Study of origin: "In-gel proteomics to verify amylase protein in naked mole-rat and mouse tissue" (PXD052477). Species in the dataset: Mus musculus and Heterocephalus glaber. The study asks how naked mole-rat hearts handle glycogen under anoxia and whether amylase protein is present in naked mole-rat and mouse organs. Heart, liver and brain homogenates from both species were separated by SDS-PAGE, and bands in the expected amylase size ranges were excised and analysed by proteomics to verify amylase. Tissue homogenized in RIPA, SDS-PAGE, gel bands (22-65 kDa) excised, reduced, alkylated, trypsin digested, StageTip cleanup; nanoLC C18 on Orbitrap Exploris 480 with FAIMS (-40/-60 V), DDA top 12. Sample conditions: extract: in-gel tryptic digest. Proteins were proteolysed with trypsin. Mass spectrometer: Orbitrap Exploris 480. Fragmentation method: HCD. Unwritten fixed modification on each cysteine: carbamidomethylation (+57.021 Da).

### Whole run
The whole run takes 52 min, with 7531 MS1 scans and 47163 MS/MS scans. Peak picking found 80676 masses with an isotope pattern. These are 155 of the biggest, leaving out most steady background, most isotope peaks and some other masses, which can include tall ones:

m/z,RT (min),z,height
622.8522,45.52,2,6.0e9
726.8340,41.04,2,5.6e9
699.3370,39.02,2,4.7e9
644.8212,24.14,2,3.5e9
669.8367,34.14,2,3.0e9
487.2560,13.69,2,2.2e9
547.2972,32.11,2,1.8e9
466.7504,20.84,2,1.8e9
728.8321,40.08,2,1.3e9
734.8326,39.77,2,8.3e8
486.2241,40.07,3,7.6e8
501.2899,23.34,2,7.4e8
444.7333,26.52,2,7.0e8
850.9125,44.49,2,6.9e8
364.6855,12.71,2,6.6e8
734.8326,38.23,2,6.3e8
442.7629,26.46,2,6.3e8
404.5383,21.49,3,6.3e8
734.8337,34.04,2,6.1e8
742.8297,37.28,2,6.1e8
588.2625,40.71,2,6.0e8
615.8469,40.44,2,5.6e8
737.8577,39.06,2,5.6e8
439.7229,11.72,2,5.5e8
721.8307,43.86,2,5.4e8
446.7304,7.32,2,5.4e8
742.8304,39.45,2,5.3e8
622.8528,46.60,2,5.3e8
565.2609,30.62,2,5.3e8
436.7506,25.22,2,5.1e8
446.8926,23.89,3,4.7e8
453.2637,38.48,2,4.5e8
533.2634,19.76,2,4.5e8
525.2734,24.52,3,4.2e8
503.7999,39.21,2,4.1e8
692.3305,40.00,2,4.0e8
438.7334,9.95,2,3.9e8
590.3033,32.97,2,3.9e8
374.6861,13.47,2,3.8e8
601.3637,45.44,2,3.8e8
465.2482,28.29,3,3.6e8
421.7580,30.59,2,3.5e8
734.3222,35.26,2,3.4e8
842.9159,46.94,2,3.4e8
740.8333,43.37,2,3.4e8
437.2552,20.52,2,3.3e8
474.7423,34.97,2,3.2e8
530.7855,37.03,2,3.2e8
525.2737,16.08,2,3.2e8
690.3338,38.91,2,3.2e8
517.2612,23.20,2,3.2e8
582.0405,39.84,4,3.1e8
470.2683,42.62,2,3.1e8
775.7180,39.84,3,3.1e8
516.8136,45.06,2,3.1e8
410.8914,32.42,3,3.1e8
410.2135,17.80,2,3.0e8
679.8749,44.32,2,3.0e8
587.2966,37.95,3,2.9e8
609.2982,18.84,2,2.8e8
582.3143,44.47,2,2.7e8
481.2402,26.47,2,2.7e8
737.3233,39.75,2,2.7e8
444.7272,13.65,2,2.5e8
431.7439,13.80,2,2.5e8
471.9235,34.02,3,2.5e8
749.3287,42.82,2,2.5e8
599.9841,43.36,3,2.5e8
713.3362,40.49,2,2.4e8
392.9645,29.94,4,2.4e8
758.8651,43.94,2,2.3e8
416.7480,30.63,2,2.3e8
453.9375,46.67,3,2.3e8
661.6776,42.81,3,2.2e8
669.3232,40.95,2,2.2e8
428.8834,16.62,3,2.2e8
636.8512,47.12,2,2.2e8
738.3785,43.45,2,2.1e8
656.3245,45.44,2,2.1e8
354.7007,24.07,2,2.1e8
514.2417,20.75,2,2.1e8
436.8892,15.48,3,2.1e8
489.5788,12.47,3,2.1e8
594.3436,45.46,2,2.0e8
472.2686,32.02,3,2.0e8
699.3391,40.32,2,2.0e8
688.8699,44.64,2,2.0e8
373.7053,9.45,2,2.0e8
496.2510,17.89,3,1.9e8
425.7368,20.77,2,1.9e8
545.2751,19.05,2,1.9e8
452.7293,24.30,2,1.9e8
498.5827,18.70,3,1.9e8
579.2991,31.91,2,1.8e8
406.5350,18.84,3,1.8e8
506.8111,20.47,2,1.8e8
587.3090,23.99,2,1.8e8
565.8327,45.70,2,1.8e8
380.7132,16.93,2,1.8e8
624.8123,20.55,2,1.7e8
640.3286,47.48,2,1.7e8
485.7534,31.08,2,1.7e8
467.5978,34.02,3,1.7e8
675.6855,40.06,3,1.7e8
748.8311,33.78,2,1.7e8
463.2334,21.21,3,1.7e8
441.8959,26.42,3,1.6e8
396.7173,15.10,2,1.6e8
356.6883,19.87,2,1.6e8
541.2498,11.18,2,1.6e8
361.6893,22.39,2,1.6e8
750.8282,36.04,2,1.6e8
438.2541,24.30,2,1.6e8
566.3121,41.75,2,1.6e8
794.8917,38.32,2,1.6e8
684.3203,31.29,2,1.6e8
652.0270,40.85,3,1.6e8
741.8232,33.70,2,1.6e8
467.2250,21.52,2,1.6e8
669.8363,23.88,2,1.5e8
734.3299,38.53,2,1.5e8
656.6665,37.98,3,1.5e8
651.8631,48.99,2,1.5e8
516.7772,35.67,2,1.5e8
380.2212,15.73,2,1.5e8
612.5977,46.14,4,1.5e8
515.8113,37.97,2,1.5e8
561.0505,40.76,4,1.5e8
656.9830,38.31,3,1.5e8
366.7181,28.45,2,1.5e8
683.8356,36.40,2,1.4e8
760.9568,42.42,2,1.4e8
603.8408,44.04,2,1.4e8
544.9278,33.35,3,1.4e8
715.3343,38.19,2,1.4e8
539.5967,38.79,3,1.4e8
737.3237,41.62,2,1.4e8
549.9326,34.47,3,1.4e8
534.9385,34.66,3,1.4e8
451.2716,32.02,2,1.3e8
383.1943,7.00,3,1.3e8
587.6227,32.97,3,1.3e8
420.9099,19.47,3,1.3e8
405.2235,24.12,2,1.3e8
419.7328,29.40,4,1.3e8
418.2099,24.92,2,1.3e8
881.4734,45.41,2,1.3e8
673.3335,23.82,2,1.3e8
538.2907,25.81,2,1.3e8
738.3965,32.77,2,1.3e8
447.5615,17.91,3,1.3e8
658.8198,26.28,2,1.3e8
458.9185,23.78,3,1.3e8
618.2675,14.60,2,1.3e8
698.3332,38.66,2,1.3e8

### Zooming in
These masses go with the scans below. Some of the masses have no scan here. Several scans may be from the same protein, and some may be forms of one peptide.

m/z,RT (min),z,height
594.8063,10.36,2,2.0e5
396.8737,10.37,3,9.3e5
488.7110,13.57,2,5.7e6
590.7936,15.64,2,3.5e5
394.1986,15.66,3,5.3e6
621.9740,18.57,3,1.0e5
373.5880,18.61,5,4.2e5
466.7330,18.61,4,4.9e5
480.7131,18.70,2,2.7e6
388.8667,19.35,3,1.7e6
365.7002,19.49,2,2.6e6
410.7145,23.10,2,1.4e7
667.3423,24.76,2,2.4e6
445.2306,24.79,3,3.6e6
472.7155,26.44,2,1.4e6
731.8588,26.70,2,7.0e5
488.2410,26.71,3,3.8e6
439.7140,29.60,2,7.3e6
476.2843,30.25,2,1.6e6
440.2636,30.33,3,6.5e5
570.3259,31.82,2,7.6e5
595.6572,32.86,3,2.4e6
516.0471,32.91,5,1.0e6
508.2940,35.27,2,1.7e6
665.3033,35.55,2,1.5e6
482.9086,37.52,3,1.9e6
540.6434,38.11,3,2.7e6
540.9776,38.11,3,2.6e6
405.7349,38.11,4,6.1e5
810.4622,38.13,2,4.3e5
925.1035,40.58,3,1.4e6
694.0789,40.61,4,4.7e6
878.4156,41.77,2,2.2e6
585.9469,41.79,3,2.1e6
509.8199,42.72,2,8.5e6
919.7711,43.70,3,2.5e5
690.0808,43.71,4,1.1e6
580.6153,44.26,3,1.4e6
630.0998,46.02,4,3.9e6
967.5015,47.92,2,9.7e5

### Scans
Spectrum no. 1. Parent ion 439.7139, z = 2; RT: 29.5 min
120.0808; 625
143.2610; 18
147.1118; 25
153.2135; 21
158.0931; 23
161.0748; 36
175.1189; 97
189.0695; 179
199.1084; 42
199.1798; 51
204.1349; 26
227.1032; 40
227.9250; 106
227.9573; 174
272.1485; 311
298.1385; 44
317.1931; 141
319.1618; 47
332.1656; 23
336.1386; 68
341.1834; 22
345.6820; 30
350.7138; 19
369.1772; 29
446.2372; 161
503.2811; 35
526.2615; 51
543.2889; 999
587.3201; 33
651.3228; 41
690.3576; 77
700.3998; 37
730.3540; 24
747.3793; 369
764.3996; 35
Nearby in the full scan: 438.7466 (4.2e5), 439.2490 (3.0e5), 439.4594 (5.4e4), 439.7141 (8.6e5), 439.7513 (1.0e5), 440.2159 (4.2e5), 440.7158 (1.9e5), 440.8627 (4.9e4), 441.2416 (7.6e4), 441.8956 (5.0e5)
Call: MGFPEAAR (confident)
Fragment assignments:
y5: 543.2889
imm F: 120.0808
y7: 747.3793
y5++: 272.1485
b2: 189.0695
y4: 446.2372
y3: 317.1931
y1: 175.1189
y6: 690.3576
b3: 336.1386
y5-NH3: 526.2615
internal PEA: 298.1385
internal PE-CO: 199.1084
internal PE: 227.1032
a2: 161.0748
y6++: 345.6820
internal PEAA: 369.1772
y7-NH3: 730.3540
y1-NH3: 158.0931

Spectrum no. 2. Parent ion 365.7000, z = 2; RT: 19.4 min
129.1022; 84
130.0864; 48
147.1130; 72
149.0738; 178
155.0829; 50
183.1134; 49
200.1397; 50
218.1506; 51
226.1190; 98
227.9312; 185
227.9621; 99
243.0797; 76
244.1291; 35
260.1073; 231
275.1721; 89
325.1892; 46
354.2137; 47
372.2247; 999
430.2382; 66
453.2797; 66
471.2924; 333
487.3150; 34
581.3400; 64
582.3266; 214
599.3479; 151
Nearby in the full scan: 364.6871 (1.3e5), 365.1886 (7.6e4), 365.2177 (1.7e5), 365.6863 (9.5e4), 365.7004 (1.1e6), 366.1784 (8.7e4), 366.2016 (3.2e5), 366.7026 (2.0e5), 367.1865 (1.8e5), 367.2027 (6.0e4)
Call: MQVPGAK (confident)
Fragment assignments:
y4: 372.2247
y5: 471.2924
b2: 260.1073
y6-NH3: 582.3266
y6: 599.3479
internal PGA: 226.1190
y3: 275.1721
y1-H2O: 129.1022
b2-NH3: 243.0797
y1: 147.1130
y2: 218.1506
y2-H2O: 200.1397
internal PG: 155.0829
y1-NH3: 130.0864
y4-H2O: 354.2137
internal QVP: 325.1892

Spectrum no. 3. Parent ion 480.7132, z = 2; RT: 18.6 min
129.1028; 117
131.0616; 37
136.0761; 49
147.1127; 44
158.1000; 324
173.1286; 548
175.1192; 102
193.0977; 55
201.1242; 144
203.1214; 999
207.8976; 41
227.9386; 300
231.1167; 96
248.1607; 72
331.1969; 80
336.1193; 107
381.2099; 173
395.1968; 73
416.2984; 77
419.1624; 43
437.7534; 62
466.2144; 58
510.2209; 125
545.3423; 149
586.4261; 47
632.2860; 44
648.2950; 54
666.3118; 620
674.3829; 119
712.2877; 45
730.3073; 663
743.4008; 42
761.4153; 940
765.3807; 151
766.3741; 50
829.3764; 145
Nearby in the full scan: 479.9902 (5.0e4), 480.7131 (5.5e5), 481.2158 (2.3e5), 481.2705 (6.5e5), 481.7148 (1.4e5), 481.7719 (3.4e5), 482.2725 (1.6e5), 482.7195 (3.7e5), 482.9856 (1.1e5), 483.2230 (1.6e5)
Call: MVGYDM[Oxidation]TK (confident)
Fragment assignments:
a2: 203.1214
y6: 730.3073
y6-CH4SO: 666.3118
y7-CH4SO: 765.3807
y7: 829.3764
y4: 510.2209
y1-H2O: 129.1028
internal GYD: 336.1193
b2: 231.1167
y3-CH4SO: 331.1969
y3: 395.1968
y2: 248.1607
imm Y: 136.0761
y1: 147.1127

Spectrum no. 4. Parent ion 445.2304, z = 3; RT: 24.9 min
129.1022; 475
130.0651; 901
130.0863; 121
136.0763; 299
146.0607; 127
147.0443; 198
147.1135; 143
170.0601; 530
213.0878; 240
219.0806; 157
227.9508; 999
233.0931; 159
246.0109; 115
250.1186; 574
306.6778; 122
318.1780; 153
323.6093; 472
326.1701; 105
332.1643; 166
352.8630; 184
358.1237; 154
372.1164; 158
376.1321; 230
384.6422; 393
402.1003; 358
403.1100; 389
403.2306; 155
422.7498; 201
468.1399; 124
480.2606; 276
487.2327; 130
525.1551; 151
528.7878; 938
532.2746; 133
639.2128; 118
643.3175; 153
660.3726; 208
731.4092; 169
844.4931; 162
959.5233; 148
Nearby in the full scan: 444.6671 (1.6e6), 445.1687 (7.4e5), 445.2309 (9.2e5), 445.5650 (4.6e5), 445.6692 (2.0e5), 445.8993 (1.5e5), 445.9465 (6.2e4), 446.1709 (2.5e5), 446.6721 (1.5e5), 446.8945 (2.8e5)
Call: NYPDLAKEAGQK (confident)
Fragment assignments:
y10++: 528.7878
a2: 250.1186
y1-H2O: 129.1022
imm Y: 136.0763
y9++: 480.2606
y6: 660.3726
y8++: 422.7498
y10+++: 352.8630
y7: 731.4092
y8: 844.4931
y4: 403.2306
y9: 959.5233
y1: 147.1135
y5: 532.2746
y1-NH3: 130.0863
internal PDL: 326.1701

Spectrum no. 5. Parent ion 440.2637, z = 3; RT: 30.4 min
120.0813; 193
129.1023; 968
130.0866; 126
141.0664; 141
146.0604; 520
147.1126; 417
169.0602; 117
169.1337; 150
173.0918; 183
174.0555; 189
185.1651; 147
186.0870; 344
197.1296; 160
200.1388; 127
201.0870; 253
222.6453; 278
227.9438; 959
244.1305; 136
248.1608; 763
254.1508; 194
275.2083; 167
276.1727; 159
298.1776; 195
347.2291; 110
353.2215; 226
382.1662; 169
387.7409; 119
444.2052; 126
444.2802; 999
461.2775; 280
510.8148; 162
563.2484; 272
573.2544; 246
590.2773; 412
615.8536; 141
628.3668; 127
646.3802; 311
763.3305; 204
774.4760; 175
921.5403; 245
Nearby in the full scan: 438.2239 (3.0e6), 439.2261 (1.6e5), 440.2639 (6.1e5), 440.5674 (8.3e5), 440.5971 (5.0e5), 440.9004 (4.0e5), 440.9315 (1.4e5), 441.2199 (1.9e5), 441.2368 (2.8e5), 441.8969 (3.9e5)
Call: ANLVFKEIEKK (confident)
Fragment assignments:
y1-H2O: 129.1023
y1: 147.1126
b2: 186.0870
y5: 646.3802
y7++: 461.2775
y7: 921.5403
imm F: 120.0813
y6: 774.4760
y2: 275.2083
y8++: 510.8148
y10-NH3++: 615.8536
y5-H2O: 628.3668
y1-NH3: 130.0866
y6++: 387.7409
b2-NH3: 169.0602

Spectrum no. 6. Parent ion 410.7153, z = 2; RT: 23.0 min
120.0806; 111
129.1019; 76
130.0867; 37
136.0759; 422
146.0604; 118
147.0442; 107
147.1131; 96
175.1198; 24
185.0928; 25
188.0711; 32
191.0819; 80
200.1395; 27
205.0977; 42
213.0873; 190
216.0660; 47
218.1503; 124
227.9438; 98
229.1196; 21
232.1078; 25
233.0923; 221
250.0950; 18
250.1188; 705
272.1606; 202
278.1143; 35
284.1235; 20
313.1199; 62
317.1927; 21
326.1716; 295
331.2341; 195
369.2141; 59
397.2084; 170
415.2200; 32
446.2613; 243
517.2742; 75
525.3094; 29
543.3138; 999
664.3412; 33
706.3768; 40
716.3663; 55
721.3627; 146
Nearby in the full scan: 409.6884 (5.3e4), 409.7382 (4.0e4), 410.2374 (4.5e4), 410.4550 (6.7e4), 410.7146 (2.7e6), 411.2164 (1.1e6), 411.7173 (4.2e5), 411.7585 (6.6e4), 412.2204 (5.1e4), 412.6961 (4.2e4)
Relative to scan 4, this peptide measures about 513.25 Da lighter. The peaks in common include scan 4's y1. Shifted by that mass, divided by the ion's charge: scan 4's y7 to 218.1503 (y2 here), y8 to 331.2341 (y3 here), y9 to 446.2613 (y4 here), y10++ to 272.1606 (y5++ here).
Call: NYPDLAK (confident)
Fragment assignments:
y5: 543.3138
a2: 250.1188
imm Y: 136.0759
internal PDL: 326.1716
y4: 446.2613
y5++: 272.1606
y3: 331.2341
internal PD: 213.0873
internal PDLA: 397.2084
y2: 218.1503
y1: 147.1131
y1-H2O: 129.1019
y6: 706.3768
y1-NH3: 130.0867
b2: 278.1143
y2-H2O: 200.1395
internal PD-CO: 185.0928
internal DL: 229.1196

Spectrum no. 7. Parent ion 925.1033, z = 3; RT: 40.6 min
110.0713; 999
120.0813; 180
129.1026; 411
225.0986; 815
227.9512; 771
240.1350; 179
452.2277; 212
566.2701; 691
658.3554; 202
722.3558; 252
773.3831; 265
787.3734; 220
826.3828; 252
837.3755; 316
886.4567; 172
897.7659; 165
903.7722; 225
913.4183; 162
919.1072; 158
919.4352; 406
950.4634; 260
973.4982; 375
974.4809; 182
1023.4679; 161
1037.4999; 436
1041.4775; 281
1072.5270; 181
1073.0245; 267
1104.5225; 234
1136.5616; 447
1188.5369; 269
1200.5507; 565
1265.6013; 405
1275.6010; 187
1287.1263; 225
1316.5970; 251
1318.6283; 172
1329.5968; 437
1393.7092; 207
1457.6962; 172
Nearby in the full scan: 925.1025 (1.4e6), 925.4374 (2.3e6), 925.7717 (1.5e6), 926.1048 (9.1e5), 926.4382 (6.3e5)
Call: HSINNPYSQFQKEYSLDEIM[Oxidation]ASR (confident)
Fragment assignments:
imm H: 110.0713
b2: 225.0986
b5: 566.2701
y10: 1200.5507
y10-CH4SO: 1136.5616
y11: 1329.5968
y9: 1037.4999
p-NH3+++: 919.4352
y11-CH4SO: 1265.6013
y9-CH4SO: 973.4982
y7: 837.3755
b9: 1041.4775
b10: 1188.5369
y18-CH4SO++ iso1: 1073.0245
y7-CH4SO: 773.3831
y8: 950.4634
y6: 722.3558
b7: 826.3828
b11: 1316.5970
y18++: 1104.5225
p-CH4SO+++: 903.7722
b13++: 787.3734
b4: 452.2277
y6-CH4SO: 658.3554
y18-CH4SO++: 1072.5270
imm F: 120.0813
y12: 1457.6962
y22++: 1318.6283
b8: 913.4183
b9-H2O: 1023.4679
p-H2O+++: 919.1072

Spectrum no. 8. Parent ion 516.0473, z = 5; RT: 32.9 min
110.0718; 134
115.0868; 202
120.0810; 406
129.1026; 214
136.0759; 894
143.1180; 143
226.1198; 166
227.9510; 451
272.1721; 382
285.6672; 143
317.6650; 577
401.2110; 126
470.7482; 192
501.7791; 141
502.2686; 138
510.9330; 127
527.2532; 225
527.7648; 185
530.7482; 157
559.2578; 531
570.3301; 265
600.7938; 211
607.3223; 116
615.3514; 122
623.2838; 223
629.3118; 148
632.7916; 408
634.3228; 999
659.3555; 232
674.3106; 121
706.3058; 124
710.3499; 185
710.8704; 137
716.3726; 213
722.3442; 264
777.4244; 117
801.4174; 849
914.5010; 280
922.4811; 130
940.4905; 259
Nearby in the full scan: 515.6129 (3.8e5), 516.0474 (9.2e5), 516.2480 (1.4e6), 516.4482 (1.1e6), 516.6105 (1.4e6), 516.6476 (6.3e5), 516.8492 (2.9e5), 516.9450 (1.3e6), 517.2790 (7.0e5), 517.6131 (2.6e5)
Call: YGLSAHPLTPQM[Oxidation]FGSAGREHM[Oxidation]EK (fairly confident)
Fragment assignments:
imm Y: 136.0759
y10++: 559.2578
y11++: 632.7916
imm F: 120.0810
b9: 940.4905
y1-H2O: 129.1026
y11-CH4SO++: 600.7938
b9++: 470.7482
y9++: 530.7482
b6: 629.3118
imm H: 110.0718
b9-H2O: 922.4811
y12++: 706.3058
y12-CH4SO++: 674.3106
Likely co-fragmented peptide: KPEFLEGLPDKM[Oxidation]K/3 at m/z 516.61, with b4 502.2686, b5 615.3514, y5 634.3228, b7 801.4174, b8 914.5010

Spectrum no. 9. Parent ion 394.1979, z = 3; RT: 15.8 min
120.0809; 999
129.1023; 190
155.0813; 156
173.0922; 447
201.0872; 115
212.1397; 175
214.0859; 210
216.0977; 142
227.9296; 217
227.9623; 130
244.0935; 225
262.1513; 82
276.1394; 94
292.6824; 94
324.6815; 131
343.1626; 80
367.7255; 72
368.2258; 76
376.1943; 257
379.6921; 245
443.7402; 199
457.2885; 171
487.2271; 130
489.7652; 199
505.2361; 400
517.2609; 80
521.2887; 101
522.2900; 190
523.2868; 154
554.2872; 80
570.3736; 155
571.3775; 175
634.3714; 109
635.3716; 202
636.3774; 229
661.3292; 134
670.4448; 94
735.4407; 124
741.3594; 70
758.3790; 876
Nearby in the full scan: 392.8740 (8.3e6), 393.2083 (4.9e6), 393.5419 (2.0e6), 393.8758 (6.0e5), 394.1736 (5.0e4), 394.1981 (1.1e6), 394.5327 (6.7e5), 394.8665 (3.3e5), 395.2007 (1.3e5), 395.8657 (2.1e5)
Call: FM[Oxidation]KPGVENSR (confident)
Fragment assignments:
imm F: 120.0809
y7: 758.3790
y4: 505.2361
y3: 376.1943
y7++: 379.6921
internal EN: 244.0935
y8++: 443.7402
internal PG: 155.0813
internal EN-CO: 216.0977
y6: 661.3292
y4-H2O: 487.2271
internal M[Oxidation]K: 276.1394
y2: 262.1513
internal VEN: 343.1626
y9++: 517.2609
y7-NH3: 741.3594

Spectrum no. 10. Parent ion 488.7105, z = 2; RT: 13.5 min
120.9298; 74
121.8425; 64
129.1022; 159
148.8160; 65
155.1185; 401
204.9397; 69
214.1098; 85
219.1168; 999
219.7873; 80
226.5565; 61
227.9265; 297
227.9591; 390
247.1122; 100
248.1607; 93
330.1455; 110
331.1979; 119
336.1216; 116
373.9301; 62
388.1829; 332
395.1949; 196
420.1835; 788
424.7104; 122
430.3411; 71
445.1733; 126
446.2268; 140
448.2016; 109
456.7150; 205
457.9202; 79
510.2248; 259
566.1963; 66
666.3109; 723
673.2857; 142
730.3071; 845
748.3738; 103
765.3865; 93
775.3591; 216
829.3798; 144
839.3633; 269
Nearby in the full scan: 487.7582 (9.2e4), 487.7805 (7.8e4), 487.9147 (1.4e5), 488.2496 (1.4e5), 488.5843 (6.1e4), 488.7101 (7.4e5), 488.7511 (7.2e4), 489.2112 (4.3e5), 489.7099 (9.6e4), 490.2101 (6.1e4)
Against scan 3, this peptide measures about 15.99 Da heavier. Shared peaks include scan 3's y2, y3, y4, y6 and y7. Moved by the same mass: scan 3's b2 to 247.1122.
Call: M[Oxidation]VGYDM[Oxidation]TK (confident)
Fragment assignments:
a2: 219.1168
y6: 730.3071
y6-CH4SO: 666.3109
y4: 510.2248
y3: 395.1949
y1-H2O: 129.1022
y7: 829.3798
y5: 673.2857
y4-CH4SO: 446.2268
y3-CH4SO: 331.1979
internal GYD: 336.1216
b2: 247.1122
y2: 248.1607

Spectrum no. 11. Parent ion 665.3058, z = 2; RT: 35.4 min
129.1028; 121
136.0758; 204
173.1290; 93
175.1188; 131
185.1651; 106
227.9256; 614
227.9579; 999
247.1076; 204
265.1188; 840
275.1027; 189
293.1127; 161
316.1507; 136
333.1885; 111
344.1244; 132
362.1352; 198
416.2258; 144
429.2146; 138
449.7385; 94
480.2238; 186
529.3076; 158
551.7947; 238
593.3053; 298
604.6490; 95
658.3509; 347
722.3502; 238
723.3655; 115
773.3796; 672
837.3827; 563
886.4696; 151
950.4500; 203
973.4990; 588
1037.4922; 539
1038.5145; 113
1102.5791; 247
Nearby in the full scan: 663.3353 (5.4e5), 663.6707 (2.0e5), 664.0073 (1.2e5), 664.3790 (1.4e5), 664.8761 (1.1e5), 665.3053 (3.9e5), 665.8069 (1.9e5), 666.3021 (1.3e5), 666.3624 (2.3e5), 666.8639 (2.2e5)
Relative to scan 7, this peptide measures about 1443.69 Da lighter. Recurring here: that scan's y6, y7 and y9.
Call: EYSLDEIM[Oxidation]ASR (confident)
Fragment assignments:
a2: 265.1188
y7-CH4SO: 773.3796
y9-CH4SO: 973.4990
y7: 837.3827
y9: 1037.4922
y6-CH4SO: 658.3509
y5: 593.3053
y6: 722.3502
imm Y: 136.0758
b3-H2O: 362.1352
b2-H2O: 275.1027
y4: 480.2238
b2: 293.1127
y5-CH4SO: 529.3076
y4-CH4SO: 416.2258
internal SLD: 316.1507
y1: 175.1188
y3: 333.1885

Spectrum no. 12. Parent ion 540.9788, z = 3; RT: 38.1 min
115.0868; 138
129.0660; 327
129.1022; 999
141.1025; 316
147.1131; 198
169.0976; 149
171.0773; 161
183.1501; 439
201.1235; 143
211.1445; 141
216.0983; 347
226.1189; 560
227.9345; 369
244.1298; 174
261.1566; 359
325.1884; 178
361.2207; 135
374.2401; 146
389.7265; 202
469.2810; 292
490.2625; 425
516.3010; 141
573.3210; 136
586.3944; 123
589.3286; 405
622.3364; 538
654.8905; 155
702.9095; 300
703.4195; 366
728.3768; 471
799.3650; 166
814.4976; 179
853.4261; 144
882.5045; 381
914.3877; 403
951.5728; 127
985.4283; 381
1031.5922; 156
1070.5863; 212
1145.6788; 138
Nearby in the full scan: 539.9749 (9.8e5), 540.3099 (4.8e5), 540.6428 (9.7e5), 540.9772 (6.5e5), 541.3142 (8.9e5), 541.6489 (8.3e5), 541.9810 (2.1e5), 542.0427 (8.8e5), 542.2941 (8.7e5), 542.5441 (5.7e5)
Call: TNPIDKHLDVLINK at M+1 (confident)
Fragment assignments:
y1-H2O: 129.1022
y10-NH3++: 589.3286
y2: 261.1566
b2: 216.0983
y12++: 702.9095
y1: 147.1131
y7: 814.4976
internal NPI: 325.1884
y2-NH3: 244.1298
y3: 374.2401
y8: 951.5728
y5: 586.3944

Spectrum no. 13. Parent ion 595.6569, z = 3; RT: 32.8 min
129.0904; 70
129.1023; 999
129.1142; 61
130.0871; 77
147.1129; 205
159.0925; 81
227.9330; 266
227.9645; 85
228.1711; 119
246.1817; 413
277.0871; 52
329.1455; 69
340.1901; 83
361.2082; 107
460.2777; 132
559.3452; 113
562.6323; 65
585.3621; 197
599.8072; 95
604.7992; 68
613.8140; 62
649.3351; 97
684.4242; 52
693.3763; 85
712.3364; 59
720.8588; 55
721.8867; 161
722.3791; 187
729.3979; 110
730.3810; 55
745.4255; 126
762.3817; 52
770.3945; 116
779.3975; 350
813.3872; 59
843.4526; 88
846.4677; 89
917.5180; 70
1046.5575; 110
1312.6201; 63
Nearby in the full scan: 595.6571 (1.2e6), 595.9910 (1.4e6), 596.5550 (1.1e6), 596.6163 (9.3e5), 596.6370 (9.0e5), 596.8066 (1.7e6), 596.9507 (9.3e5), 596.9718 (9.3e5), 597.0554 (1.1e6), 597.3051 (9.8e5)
Call: VKDGPGGKEATWVVDVK (confident)
Fragment assignments:
y1-H2O: 129.1023
y2: 246.1817
y15++: 779.3975
y1: 147.1129
b8-NH3: 722.3791
y14++: 721.8867
y4: 460.2777
y6: 745.4255
b2: 228.1711
b15++: 770.3945
y5: 559.3452
y9: 1046.5575
y3: 361.2082
y7: 846.4677
y16++: 843.4526
y13++: 693.3763
imm W: 159.0925
y1-NH3: 130.0871
y8: 917.5180
y16+++: 562.6323
b12++: 613.8140

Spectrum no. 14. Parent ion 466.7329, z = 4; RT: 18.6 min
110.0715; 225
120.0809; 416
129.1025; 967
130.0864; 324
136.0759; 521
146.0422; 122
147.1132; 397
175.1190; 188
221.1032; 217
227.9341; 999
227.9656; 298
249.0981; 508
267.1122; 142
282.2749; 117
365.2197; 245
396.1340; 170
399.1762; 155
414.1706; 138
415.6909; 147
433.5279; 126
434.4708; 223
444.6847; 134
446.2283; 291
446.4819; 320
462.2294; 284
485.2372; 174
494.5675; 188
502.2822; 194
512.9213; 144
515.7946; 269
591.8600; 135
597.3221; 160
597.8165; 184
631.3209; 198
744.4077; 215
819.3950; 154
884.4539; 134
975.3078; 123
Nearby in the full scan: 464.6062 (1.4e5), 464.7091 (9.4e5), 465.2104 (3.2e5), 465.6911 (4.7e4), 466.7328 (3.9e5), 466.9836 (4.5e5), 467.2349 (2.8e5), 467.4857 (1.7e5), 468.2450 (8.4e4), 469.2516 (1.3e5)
Call: EHM[Oxidation]EKYGTKIEHFAK (confident)
Fragment assignments:
y1-H2O: 129.1025
imm Y: 136.0759
b2-H2O: 249.0981
imm F: 120.0809
y1: 147.1132
y1-NH3: 130.0864
p-H2O++++: 462.2294
y9++: 515.7946
y3: 365.2197
imm H: 110.0715
y14++++: 434.4708
y6: 744.4077
y5: 631.3209
y4: 502.2822
b3-H2O: 396.1340
y10++: 597.3221
b2: 267.1122

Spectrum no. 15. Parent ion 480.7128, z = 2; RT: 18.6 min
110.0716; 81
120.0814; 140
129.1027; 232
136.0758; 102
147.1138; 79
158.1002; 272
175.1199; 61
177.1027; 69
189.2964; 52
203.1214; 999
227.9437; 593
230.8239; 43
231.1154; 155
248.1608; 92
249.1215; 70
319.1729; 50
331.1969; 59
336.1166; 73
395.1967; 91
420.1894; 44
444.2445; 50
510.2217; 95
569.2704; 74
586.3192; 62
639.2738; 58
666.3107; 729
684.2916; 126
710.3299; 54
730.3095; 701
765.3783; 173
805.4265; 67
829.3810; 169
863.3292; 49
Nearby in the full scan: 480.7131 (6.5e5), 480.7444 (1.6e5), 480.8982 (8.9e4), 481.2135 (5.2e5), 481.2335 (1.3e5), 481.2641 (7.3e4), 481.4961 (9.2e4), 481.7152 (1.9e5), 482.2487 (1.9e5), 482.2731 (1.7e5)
The same precursor as scan 3 and at about the same time. Shared peaks include that scan's b2, y1, y2, y3, y4, y6 and y7.
Call: MVGYDM[Oxidation]TK (confident)
Fragment assignments:
a2: 203.1214
y6-CH4SO: 666.3107
y6: 730.3095
y1-H2O: 129.1027
y7-CH4SO: 765.3783
y7: 829.3810
b2: 231.1154
imm Y: 136.0758
y4: 510.2217
y2: 248.1608
y3: 395.1967
y1: 147.1138
y3-CH4SO: 331.1969

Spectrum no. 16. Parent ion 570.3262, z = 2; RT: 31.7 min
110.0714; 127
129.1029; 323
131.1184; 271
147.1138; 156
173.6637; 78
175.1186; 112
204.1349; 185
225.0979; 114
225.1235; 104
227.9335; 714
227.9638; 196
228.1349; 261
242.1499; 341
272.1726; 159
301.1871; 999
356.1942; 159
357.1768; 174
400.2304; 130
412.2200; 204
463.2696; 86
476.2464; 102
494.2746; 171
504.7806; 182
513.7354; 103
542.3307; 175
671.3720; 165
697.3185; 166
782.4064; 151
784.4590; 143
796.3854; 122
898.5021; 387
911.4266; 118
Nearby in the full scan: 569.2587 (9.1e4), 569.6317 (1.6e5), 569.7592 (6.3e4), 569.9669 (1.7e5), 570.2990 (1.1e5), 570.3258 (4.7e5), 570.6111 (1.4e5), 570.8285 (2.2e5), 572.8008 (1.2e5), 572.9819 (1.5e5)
Call: LQNLQ[Deamidated]LQPGK (confident)
Fragment assignments:
y3: 301.1871
y8: 898.5021
b2: 242.1499
y1-H2O: 129.1029
internal NL: 228.1349
y4-NH3: 412.2200
y2: 204.1349
y5: 542.3307
internal NLQ[Deamidated]: 357.1768
y6: 671.3720
b3: 356.1942
y1: 147.1138
y7: 784.4590
b2-NH3: 225.1235

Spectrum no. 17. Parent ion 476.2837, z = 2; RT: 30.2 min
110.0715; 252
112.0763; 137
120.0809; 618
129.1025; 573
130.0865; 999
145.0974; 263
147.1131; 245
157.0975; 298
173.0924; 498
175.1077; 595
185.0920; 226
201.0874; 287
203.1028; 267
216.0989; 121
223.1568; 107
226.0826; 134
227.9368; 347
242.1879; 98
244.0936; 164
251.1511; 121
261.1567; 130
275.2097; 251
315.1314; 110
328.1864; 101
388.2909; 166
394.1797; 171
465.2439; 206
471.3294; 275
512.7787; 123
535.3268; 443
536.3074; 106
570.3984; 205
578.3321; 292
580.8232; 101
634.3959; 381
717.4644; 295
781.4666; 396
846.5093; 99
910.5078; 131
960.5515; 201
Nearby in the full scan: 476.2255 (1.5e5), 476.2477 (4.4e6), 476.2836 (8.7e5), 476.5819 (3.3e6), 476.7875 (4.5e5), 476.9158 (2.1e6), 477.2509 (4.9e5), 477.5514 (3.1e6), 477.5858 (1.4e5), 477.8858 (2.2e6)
Call: HLDVLINK (confident)
Fragment assignments:
y1-NH3: 130.0865
y1-H2O: 129.1025
b5: 578.3321
imm H: 110.0715
y1: 147.1131
b4: 465.2439
y2: 261.1567
b2: 251.1511
a2: 223.1568
internal LDV: 328.1864
Likely co-fragmented peptide: TTAENEFVM[Oxidation]LKK/3 at m/z 476.25, with b2 203.1028, y2 275.2097, y3 388.2909, y4 535.3268, y5 634.3959, y6 781.4666, y7 910.5078

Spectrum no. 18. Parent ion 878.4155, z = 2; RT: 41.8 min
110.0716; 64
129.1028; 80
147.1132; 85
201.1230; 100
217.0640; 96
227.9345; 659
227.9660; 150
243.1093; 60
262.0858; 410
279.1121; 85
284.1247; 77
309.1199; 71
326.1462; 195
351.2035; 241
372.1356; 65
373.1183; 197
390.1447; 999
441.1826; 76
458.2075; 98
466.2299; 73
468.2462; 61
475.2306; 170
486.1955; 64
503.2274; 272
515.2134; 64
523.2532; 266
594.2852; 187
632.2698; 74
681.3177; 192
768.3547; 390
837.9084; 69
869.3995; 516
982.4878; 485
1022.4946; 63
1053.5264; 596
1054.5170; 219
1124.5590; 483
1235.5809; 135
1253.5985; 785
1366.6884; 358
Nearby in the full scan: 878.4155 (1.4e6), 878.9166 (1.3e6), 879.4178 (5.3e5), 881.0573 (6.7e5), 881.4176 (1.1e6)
Call: M[Oxidation]NQIEAALTSSAGDGFK (confident)
Fragment assignments:
b3: 390.1447
y13: 1253.5985
y11: 1053.5264
y9: 869.3995
y10: 982.4878
y12: 1124.5590
b2: 262.0858
y8: 768.3547
y14: 1366.6884
b4: 503.2274
y5: 523.2532
y3: 351.2035
b3-NH3: 373.1183
b3-CH4SO: 326.1462
y7: 681.3177
y6: 594.2852
a4: 475.2306
y13-H2O: 1235.5809
y1: 147.1132
y1-H2O: 129.1028
b5: 632.2698
y4: 466.2299
b3-H2O: 372.1356
b4-NH3: 486.1955
internal NQ: 243.1093

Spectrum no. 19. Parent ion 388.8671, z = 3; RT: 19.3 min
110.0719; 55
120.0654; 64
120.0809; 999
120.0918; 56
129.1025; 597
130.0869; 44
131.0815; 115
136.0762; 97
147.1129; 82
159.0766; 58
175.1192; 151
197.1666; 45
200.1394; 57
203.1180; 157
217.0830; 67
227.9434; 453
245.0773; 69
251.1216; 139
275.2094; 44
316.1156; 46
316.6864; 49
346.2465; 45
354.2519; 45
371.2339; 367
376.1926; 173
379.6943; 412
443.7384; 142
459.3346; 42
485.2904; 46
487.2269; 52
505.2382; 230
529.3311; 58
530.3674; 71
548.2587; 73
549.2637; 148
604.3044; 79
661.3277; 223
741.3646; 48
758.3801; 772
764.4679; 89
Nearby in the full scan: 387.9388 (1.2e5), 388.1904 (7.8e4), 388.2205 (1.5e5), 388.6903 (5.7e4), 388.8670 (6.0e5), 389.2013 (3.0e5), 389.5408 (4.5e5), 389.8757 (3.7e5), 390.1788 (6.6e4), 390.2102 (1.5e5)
Relative to scan 9, this peptide measures about 15.99 Da lighter. Recurring here: that scan's y3, y4, y6, y7, y7++ and y8++.
Call: FMKPGVENSR (confident)
Fragment assignments:
imm F: 120.0809
y7: 758.3801
y7++: 379.6943
y4: 505.2382
y6: 661.3277
y3: 376.1926
y1: 175.1192
y8++: 443.7384
a2: 251.1216
y5: 604.3044
y4-H2O: 487.2269

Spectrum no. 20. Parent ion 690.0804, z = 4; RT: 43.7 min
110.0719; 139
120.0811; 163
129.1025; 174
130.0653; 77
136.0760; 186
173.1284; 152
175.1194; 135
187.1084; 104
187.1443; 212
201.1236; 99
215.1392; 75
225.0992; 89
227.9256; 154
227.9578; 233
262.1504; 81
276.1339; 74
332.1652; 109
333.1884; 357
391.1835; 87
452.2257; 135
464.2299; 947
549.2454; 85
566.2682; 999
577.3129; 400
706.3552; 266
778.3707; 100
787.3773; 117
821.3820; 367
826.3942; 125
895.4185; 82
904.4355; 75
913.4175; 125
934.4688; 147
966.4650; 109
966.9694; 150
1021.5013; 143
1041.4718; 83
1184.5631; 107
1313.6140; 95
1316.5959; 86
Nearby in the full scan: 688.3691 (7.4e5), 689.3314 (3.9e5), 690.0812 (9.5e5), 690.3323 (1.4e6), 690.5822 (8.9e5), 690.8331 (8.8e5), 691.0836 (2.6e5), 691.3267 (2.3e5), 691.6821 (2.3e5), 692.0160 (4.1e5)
Relative to scan 7, the neutral mass is about 16.00 Da lighter. Recurring here: that scan's b2, b4, b5, b7, b8, b9, b11 and b13++. Moved by the same mass: scan 7's y6 to 706.3552, y7 to 821.3820, y8 to 934.4688, y9 to 1021.5013, y10 to 1184.5631.
Call: HSINNPYSQFQKEYSLDEIMASR (confident)
Fragment assignments:
b5: 566.2682
y4: 464.2299
y5: 577.3129
y7: 821.3820
y3: 333.1884
y6: 706.3552
imm Y: 136.0760
imm F: 120.0811
internal SI-CO: 173.1284
y16++ iso1: 966.9694
y8: 934.4688
y9: 1021.5013
imm H: 110.0719
b4: 452.2257
y1: 175.1194
b8: 913.4175
b7: 826.3942
b13++: 787.3773
y16++: 966.4650
b6++: 332.1652
y10: 1184.5631
b13-H2O++: 778.3707
internal SI: 201.1236
y11: 1313.6140
b2: 225.0992
b11: 1316.5959
b5-NH3: 549.2454
b9: 1041.4718
y2: 262.1504
internal QF: 276.1339

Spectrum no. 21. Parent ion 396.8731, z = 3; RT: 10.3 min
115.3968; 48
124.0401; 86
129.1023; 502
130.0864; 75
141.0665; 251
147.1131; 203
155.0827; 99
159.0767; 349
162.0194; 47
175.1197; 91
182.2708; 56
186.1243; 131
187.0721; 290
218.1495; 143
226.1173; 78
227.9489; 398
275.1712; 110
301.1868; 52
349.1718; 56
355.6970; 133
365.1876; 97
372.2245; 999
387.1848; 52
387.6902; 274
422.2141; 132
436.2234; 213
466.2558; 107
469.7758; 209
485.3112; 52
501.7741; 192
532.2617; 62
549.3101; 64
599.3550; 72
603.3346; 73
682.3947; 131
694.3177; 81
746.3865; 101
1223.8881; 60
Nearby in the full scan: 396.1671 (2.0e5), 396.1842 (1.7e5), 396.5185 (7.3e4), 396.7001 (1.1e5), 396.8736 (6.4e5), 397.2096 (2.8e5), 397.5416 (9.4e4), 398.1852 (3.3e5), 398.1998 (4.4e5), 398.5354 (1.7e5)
Compared with scan 2, the neutral mass is about 458.21 Da heavier. Recurring here: scan 2's y1, y2, y3, y4 and y6.
Call: GEAGKM[Oxidation]QVPGAK (confident)
Fragment assignments:
y4: 372.2245
y1-H2O: 129.1023
a2: 159.0767
b2: 187.0721
y10-CH4SO++: 469.7758
y1: 147.1131
y10++: 501.7741
y2: 218.1495
internal GK: 186.1243
y3: 275.1712
y9++: 466.2558
y7: 746.3865
internal PG: 155.0827
y7-NH3++: 365.1876
internal PGA: 226.1173
y1-NH3: 130.0864
y6: 599.3550

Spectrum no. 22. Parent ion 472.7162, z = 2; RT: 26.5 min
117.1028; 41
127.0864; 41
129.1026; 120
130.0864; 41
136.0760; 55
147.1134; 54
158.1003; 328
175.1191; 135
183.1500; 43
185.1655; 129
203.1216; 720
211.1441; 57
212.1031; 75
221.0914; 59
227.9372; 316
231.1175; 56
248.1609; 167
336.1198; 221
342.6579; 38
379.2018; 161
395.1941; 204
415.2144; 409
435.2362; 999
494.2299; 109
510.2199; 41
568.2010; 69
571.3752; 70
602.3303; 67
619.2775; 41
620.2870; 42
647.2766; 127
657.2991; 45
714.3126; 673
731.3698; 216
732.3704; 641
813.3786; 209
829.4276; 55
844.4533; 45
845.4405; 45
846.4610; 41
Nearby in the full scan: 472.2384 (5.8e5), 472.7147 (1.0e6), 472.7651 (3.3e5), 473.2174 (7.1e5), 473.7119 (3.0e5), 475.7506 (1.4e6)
Relative to scan 15, the neutral mass is about 15.99 Da lighter. Recurring here: that scan's b2, y1 and y2. Shifted by that mass: that scan's y3 to 379.2018, y4 to 494.2299, y6 to 714.3126, y7 to 813.3786.
Call: MVGYDMTK (confident)
Fragment assignments:
a2: 203.1216
y6: 714.3126
internal GYD: 336.1198
y7: 813.3786
y2: 248.1609
y3: 379.2018
y1-H2O: 129.1026
y4: 494.2299
b2: 231.1175
imm Y: 136.0760
y1: 147.1134
y5: 657.2991
y1-NH3: 130.0864

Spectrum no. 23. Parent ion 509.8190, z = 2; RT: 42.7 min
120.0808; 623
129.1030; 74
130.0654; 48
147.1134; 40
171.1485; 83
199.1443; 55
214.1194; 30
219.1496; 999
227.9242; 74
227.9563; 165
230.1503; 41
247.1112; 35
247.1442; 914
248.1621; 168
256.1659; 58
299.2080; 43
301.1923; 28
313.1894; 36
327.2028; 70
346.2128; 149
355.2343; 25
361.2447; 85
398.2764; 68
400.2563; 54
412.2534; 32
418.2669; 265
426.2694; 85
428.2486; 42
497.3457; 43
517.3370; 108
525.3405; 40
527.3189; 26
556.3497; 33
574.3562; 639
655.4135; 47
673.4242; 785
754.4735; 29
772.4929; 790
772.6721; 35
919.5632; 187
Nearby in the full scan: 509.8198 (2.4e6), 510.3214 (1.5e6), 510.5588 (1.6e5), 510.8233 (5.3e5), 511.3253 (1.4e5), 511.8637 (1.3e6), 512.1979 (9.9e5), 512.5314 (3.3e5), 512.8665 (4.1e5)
Call: VFVVGVGLTK (confident)
Fragment assignments:
a2: 219.1496
b2: 247.1442
y8: 772.4929
y7: 673.4242
y6: 574.3562
imm F: 120.0808
y4: 418.2669
y9: 919.5632
y2: 248.1621
b3: 346.2128
y5: 517.3370
y3: 361.2447
internal VV-CO: 171.1485
y1-H2O: 129.1030
internal GVGL: 327.2028
internal VVG: 256.1659
internal VV: 199.1443
y4-H2O: 400.2563
y7-H2O: 655.4135
y2-H2O: 230.1503
y1: 147.1134
internal VGVG: 313.1894
y6-H2O: 556.3497
internal GVG: 214.1194
internal VVGV: 355.2343

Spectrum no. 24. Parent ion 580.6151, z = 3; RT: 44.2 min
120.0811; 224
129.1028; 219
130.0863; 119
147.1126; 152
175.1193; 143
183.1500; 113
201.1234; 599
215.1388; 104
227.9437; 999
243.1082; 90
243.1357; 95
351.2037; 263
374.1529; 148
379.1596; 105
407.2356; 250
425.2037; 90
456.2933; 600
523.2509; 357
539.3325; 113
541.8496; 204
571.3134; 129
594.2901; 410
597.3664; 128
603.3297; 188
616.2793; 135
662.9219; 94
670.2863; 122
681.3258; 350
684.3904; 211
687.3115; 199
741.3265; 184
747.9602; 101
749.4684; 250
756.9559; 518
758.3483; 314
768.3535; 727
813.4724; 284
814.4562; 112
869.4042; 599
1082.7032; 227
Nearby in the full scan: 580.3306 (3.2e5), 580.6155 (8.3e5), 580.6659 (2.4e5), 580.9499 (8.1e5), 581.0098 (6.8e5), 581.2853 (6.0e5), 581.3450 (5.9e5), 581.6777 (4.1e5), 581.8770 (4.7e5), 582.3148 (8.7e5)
Against scan 18, the neutral mass is about 15.99 Da lighter. Recurring here: that scan's y1, y3, y5, y6, y7, y8 and y9. Shifted by that mass: that scan's b3 to 374.1529, b5 to 616.2793.
Call: MNQIEAALTSSAGDGFK (confident)
Fragment assignments:
y8: 768.3535
y9: 869.4042
y6: 594.2901
y5: 523.2509
y7: 681.3258
b7: 758.3483
y3: 351.2037
imm F: 120.0811
y1-H2O: 129.1028
b6: 687.3115
b7-NH3: 741.3265
y1: 147.1126
b3: 374.1529
b5: 616.2793
b6-NH3: 670.2863
y1-NH3: 130.0863
internal LT: 215.1388
internal IE: 243.1357
internal NQ: 243.1082

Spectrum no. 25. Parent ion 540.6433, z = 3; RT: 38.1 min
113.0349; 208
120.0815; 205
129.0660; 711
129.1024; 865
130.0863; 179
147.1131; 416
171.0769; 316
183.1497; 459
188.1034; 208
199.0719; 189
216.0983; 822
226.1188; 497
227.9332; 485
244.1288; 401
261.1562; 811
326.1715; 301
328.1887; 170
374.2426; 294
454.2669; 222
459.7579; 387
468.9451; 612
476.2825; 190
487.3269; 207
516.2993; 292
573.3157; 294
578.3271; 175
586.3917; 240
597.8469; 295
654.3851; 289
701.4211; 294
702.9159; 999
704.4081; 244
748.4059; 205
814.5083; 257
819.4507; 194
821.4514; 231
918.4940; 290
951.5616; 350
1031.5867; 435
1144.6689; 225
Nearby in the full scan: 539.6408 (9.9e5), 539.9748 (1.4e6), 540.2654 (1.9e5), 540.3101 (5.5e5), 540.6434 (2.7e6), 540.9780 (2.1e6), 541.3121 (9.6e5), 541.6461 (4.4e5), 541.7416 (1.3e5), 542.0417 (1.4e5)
Call: TNPIDKHLDVLINK (confident)
Fragment assignments:
y12++: 702.9159
y1-H2O: 129.1024
b2: 216.0983
y2: 261.1562
y12+++: 468.9451
y1: 147.1131
y2-NH3: 244.1288
y8: 951.5616
b6-H2O++: 326.1715
y10++: 597.8469
y3: 374.2426
y6: 701.4211
y11++: 654.3851
y7: 814.5083
internal PIDKHL: 704.4081
y5: 586.3917
internal PIDK: 454.2669
a2: 188.1034
y4: 487.3269
y8++: 476.2825
b2-NH3: 199.0719
y1-NH3: 130.0863
internal LDV: 328.1887

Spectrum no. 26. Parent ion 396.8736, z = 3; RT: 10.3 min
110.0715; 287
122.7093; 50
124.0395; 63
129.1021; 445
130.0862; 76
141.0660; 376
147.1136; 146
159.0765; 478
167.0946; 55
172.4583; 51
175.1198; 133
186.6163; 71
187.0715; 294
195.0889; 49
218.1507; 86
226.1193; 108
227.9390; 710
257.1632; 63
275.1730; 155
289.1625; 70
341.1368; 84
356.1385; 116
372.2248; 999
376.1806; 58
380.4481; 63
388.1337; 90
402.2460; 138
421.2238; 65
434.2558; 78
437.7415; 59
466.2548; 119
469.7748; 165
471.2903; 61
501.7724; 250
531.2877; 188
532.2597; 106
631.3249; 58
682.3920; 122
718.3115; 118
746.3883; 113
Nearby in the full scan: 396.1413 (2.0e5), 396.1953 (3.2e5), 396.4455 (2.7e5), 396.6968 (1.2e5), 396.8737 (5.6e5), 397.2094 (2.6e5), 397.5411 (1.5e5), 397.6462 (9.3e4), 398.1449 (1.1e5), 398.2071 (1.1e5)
The same precursor as scan 21 and at about the same time. Shared peaks include that scan's b2, y1, y2, y3, y4, y7, y9++ and y10++.
Call: GEAGKM[Oxidation]QVPGAK (confident)
Fragment assignments:
y4: 372.2248
a2: 159.0765
y1-H2O: 129.1021
b2: 187.0715
y10++: 501.7724
y10-CH4SO++: 469.7748
y3: 275.1730
y1: 147.1136
y7-CH4SO: 682.3920
y9++: 466.2548
b7: 718.3115
y7: 746.3883
internal PGA: 226.1193
y2: 218.1507
y9-CH4SO++: 434.2558
y1-NH3: 130.0862
y4++: 186.6163
y3-H2O: 257.1632
y5: 471.2903
y8++: 437.7415

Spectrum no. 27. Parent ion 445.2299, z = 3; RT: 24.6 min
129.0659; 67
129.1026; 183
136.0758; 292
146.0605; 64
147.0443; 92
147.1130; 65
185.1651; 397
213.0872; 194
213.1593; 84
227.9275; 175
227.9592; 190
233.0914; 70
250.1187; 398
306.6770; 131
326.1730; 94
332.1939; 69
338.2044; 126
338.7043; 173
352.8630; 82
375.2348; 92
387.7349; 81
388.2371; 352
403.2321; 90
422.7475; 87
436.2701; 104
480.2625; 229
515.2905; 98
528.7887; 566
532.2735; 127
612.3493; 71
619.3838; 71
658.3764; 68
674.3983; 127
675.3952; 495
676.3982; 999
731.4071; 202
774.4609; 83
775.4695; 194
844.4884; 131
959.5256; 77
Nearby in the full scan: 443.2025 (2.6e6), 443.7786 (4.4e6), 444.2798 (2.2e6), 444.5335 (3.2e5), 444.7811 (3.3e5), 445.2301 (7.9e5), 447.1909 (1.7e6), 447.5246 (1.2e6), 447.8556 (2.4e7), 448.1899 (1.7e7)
The same precursor as scan 4 and at about the same time. The peaks in common include scan 4's y5, y7, y8, y8++, y9, y9++, y10++ and y10+++.
Call: NYPDLAKEAGQK (confident)
Fragment assignments:
y10++: 528.7887
a2: 250.1187
imm Y: 136.0758
y9++: 480.2625
y7: 731.4071
y1-H2O: 129.1026
y8: 844.4884
y5: 532.2735
internal PDL: 326.1730
y4: 403.2321
y8++: 422.7475
y10+++: 352.8630
y9: 959.5256
y3: 332.1939
y1: 147.1130

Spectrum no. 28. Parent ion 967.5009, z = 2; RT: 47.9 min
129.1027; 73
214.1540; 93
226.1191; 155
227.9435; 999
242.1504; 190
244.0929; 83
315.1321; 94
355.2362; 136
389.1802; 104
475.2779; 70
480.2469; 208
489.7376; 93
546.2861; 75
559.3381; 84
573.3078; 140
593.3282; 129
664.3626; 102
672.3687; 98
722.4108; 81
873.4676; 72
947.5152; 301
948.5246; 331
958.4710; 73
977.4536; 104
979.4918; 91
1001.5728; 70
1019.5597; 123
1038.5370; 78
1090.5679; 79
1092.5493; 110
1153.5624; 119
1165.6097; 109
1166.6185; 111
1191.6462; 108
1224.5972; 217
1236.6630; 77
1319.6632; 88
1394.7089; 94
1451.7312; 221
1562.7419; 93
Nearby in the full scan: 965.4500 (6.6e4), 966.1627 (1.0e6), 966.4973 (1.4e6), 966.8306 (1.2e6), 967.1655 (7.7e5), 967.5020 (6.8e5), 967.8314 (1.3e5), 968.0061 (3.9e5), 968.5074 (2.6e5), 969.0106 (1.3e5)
Call: QLIQGGLADCTLALGFEK (fairly confident)
Fragment assignments:
y14: 1451.7312
y11: 1224.5972
y4: 480.2469
b2: 242.1504
b3: 355.2362
y5: 593.3282
y10: 1153.5624
y6: 664.3626
y13: 1394.7089
y15-NH3: 1562.7419
a2: 214.1540
y12-H2O: 1319.6632
y9: 1038.5370
y1-H2O: 129.1027

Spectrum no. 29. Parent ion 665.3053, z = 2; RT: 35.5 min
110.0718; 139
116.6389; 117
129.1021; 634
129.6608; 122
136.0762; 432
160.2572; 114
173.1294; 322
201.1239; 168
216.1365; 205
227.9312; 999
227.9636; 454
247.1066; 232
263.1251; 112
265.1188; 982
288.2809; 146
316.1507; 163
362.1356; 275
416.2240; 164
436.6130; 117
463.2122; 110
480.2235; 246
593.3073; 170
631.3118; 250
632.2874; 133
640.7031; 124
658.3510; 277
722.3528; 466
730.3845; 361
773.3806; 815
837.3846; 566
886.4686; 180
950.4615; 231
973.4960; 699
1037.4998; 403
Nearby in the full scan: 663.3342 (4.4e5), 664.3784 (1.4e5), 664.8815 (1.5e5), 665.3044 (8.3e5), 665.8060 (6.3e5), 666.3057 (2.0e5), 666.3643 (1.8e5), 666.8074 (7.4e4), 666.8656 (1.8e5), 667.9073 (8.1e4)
The same precursor as scan 11 and at about the same time. Shared peaks include that scan's y4, y5, y6, y7 and y9.
Call: EYSLDEIM[Oxidation]ASR (confident)
Fragment assignments:
a2: 265.1188
y7-CH4SO: 773.3806
y9-CH4SO: 973.4960
y7: 837.3846
y6: 722.3528
imm Y: 136.0762
y9: 1037.4998
y6-CH4SO: 658.3510
b3-H2O: 362.1356
y4: 480.2235
y8: 950.4615
y8-CH4SO: 886.4686
y5: 593.3073
y4-CH4SO: 416.2240
internal SLD: 316.1507

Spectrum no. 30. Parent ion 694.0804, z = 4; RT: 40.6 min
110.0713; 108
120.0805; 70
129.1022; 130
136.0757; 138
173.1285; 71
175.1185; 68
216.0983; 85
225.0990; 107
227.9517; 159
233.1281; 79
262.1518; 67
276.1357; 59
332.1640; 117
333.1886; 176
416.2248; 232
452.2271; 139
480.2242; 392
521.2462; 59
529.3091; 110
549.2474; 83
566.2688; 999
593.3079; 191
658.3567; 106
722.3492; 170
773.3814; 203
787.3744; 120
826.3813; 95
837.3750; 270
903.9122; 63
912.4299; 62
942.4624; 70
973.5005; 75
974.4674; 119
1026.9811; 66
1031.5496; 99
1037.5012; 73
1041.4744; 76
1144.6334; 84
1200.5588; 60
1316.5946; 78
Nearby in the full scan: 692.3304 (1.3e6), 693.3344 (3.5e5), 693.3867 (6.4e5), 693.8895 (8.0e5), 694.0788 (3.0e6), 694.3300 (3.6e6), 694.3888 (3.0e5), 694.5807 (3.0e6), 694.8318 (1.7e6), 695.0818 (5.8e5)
The same neutral mass as scan 7, in a different charge state and at about the same time. Recurring here: that scan's b7, b9, b11, b13++, y6, y7, y9 and y10.
Call: HSINNPYSQFQKEYSLDEIM[Oxidation]ASR (confident)
Fragment assignments:
b5: 566.2688
y4: 480.2242
y7: 837.3750
y4-CH4SO: 416.2248
y7-CH4SO: 773.3814
y5: 593.3079
y3: 333.1886
y6: 722.3492
b4: 452.2271
imm Y: 136.0757
b13++: 787.3744
y16++: 974.4674
b6++: 332.1640
y5-CH4SO: 529.3091
imm H: 110.0713
b2: 225.0990
y6-CH4SO: 658.3567
b7: 826.3813
internal SQ: 216.0983
b5-NH3: 549.2474
b11: 1316.5946
b9: 1041.4744
y9-CH4SO: 973.5005
y9: 1037.5012
y16-CH4SO++: 942.4624
imm F: 120.0805
y1: 175.1185
y2: 262.1518
b15-NH3++: 903.9122
b15++: 912.4299
y10: 1200.5588
b9++: 521.2462
internal QF: 276.1357

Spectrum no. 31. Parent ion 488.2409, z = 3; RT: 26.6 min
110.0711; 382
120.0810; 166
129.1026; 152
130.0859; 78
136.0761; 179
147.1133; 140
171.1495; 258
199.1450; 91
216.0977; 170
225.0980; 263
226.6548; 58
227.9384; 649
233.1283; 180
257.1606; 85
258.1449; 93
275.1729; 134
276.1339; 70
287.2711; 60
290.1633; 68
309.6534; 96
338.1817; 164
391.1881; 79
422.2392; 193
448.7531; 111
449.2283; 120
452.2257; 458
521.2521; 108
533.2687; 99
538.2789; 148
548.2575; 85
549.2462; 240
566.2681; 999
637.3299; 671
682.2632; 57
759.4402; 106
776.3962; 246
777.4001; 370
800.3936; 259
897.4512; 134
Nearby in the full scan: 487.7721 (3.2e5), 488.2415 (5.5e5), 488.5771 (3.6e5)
Against scan 20, the neutral mass is about 1294.59 Da lighter. Recurring here: scan 20's b2, b4 and b5.
Call: HSINNPYSQFQK (confident)
Fragment assignments:
b5: 566.2681
y5: 637.3299
b4: 452.2257
imm H: 110.0711
b2: 225.0980
y6: 800.3936
b5-NH3: 549.2462
y3: 422.2392
imm Y: 136.0761
internal SQ: 216.0977
imm F: 120.0810
b3: 338.1817
y1-H2O: 129.1026
y1: 147.1133
y2: 275.1729
y7: 897.4512
y7++: 449.2283
y4-NH3: 533.2687
y2-NH3: 258.1449
y2-H2O: 257.1606
b5-H2O: 548.2575
y1-NH3: 130.0859
internal QF: 276.1339

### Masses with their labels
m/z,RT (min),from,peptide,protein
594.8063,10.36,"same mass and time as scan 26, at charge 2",GEAGKM[Oxidation]QVPGAK,SCP2
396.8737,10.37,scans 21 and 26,GEAGKM[Oxidation]QVPGAK,SCP2
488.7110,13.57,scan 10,M[Oxidation]VGYDM[Oxidation]TK,SCP2
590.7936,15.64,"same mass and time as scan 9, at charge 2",FM[Oxidation]KPGVENSR,SCP2
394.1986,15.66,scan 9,FM[Oxidation]KPGVENSR,SCP2
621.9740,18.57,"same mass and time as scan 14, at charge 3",EHM[Oxidation]EKYGTKIEHFAK,SCP2
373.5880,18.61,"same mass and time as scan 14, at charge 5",EHM[Oxidation]EKYGTKIEHFAK,SCP2
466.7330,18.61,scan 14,EHM[Oxidation]EKYGTKIEHFAK,SCP2
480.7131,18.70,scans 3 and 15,MVGYDM[Oxidation]TK,SCP2
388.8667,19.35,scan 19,FMKPGVENSR,SCP2
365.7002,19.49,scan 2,MQVPGAK,SCP2
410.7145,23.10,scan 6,NYPDLAK,SCP2
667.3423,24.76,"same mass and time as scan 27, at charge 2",NYPDLAKEAGQK,SCP2
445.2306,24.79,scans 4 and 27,NYPDLAKEAGQK,SCP2
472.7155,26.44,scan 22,MVGYDMTK,SCP2
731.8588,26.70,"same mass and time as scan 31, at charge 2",HSINNPYSQFQK,SCP2
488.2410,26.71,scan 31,HSINNPYSQFQK,SCP2
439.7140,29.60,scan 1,MGFPEAAR,SCP2
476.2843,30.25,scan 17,HLDVLINK,SCP2
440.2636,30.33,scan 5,ANLVFKEIEKK,SCP2
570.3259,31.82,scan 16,LQNLQ[Deamidated]LQPGK,SCP2
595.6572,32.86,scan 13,VKDGPGGKEATWVVDVK,SCP2
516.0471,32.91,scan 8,YGLSAHPLTPQM[Oxidation]FGSAGREHM[Oxidation]EK,SCP2
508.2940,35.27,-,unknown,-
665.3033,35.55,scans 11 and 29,EYSLDEIM[Oxidation]ASR,SCP2
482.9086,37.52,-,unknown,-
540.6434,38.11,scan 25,TNPIDKHLDVLINK,SCP2
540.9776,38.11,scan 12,TNPIDKHLDVLINK at M+1,SCP2
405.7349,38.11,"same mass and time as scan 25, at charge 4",TNPIDKHLDVLINK,SCP2
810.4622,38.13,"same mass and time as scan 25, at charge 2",TNPIDKHLDVLINK,SCP2
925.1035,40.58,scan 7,HSINNPYSQFQKEYSLDEIM[Oxidation]ASR,SCP2
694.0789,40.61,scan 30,HSINNPYSQFQKEYSLDEIM[Oxidation]ASR,SCP2
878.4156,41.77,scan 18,M[Oxidation]NQIEAALTSSAGDGFK,SCP2
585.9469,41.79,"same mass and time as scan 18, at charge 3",M[Oxidation]NQIEAALTSSAGDGFK,SCP2
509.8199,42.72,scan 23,VFVVGVGLTK,SCP2
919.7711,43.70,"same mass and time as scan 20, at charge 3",HSINNPYSQFQKEYSLDEIMASR,SCP2
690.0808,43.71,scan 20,HSINNPYSQFQKEYSLDEIMASR,SCP2
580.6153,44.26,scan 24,MNQIEAALTSSAGDGFK,SCP2
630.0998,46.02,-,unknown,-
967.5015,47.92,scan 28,QLIQGGLADCTLALGFEK,SCP2

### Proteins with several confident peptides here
- Scans 1, 2, 3, 4, 5, 6, 7, 8, 9, 10, 11, 12, 13, 14, 15, 16, 17, 18, 19, 20, 21, 22, 23, 24, 25, 26, 27, 28, 29, 30 and 31: 20 peptides of Sterol carrier protein 2 (SCP2, A0A0P6K6W4, Heterocephalus glaber). These scans cover residues 14-45, 106-123, 137-183, 191-213, 275-282, 374-385, 405-440, 460-476 and 532-541 of its 544 residues.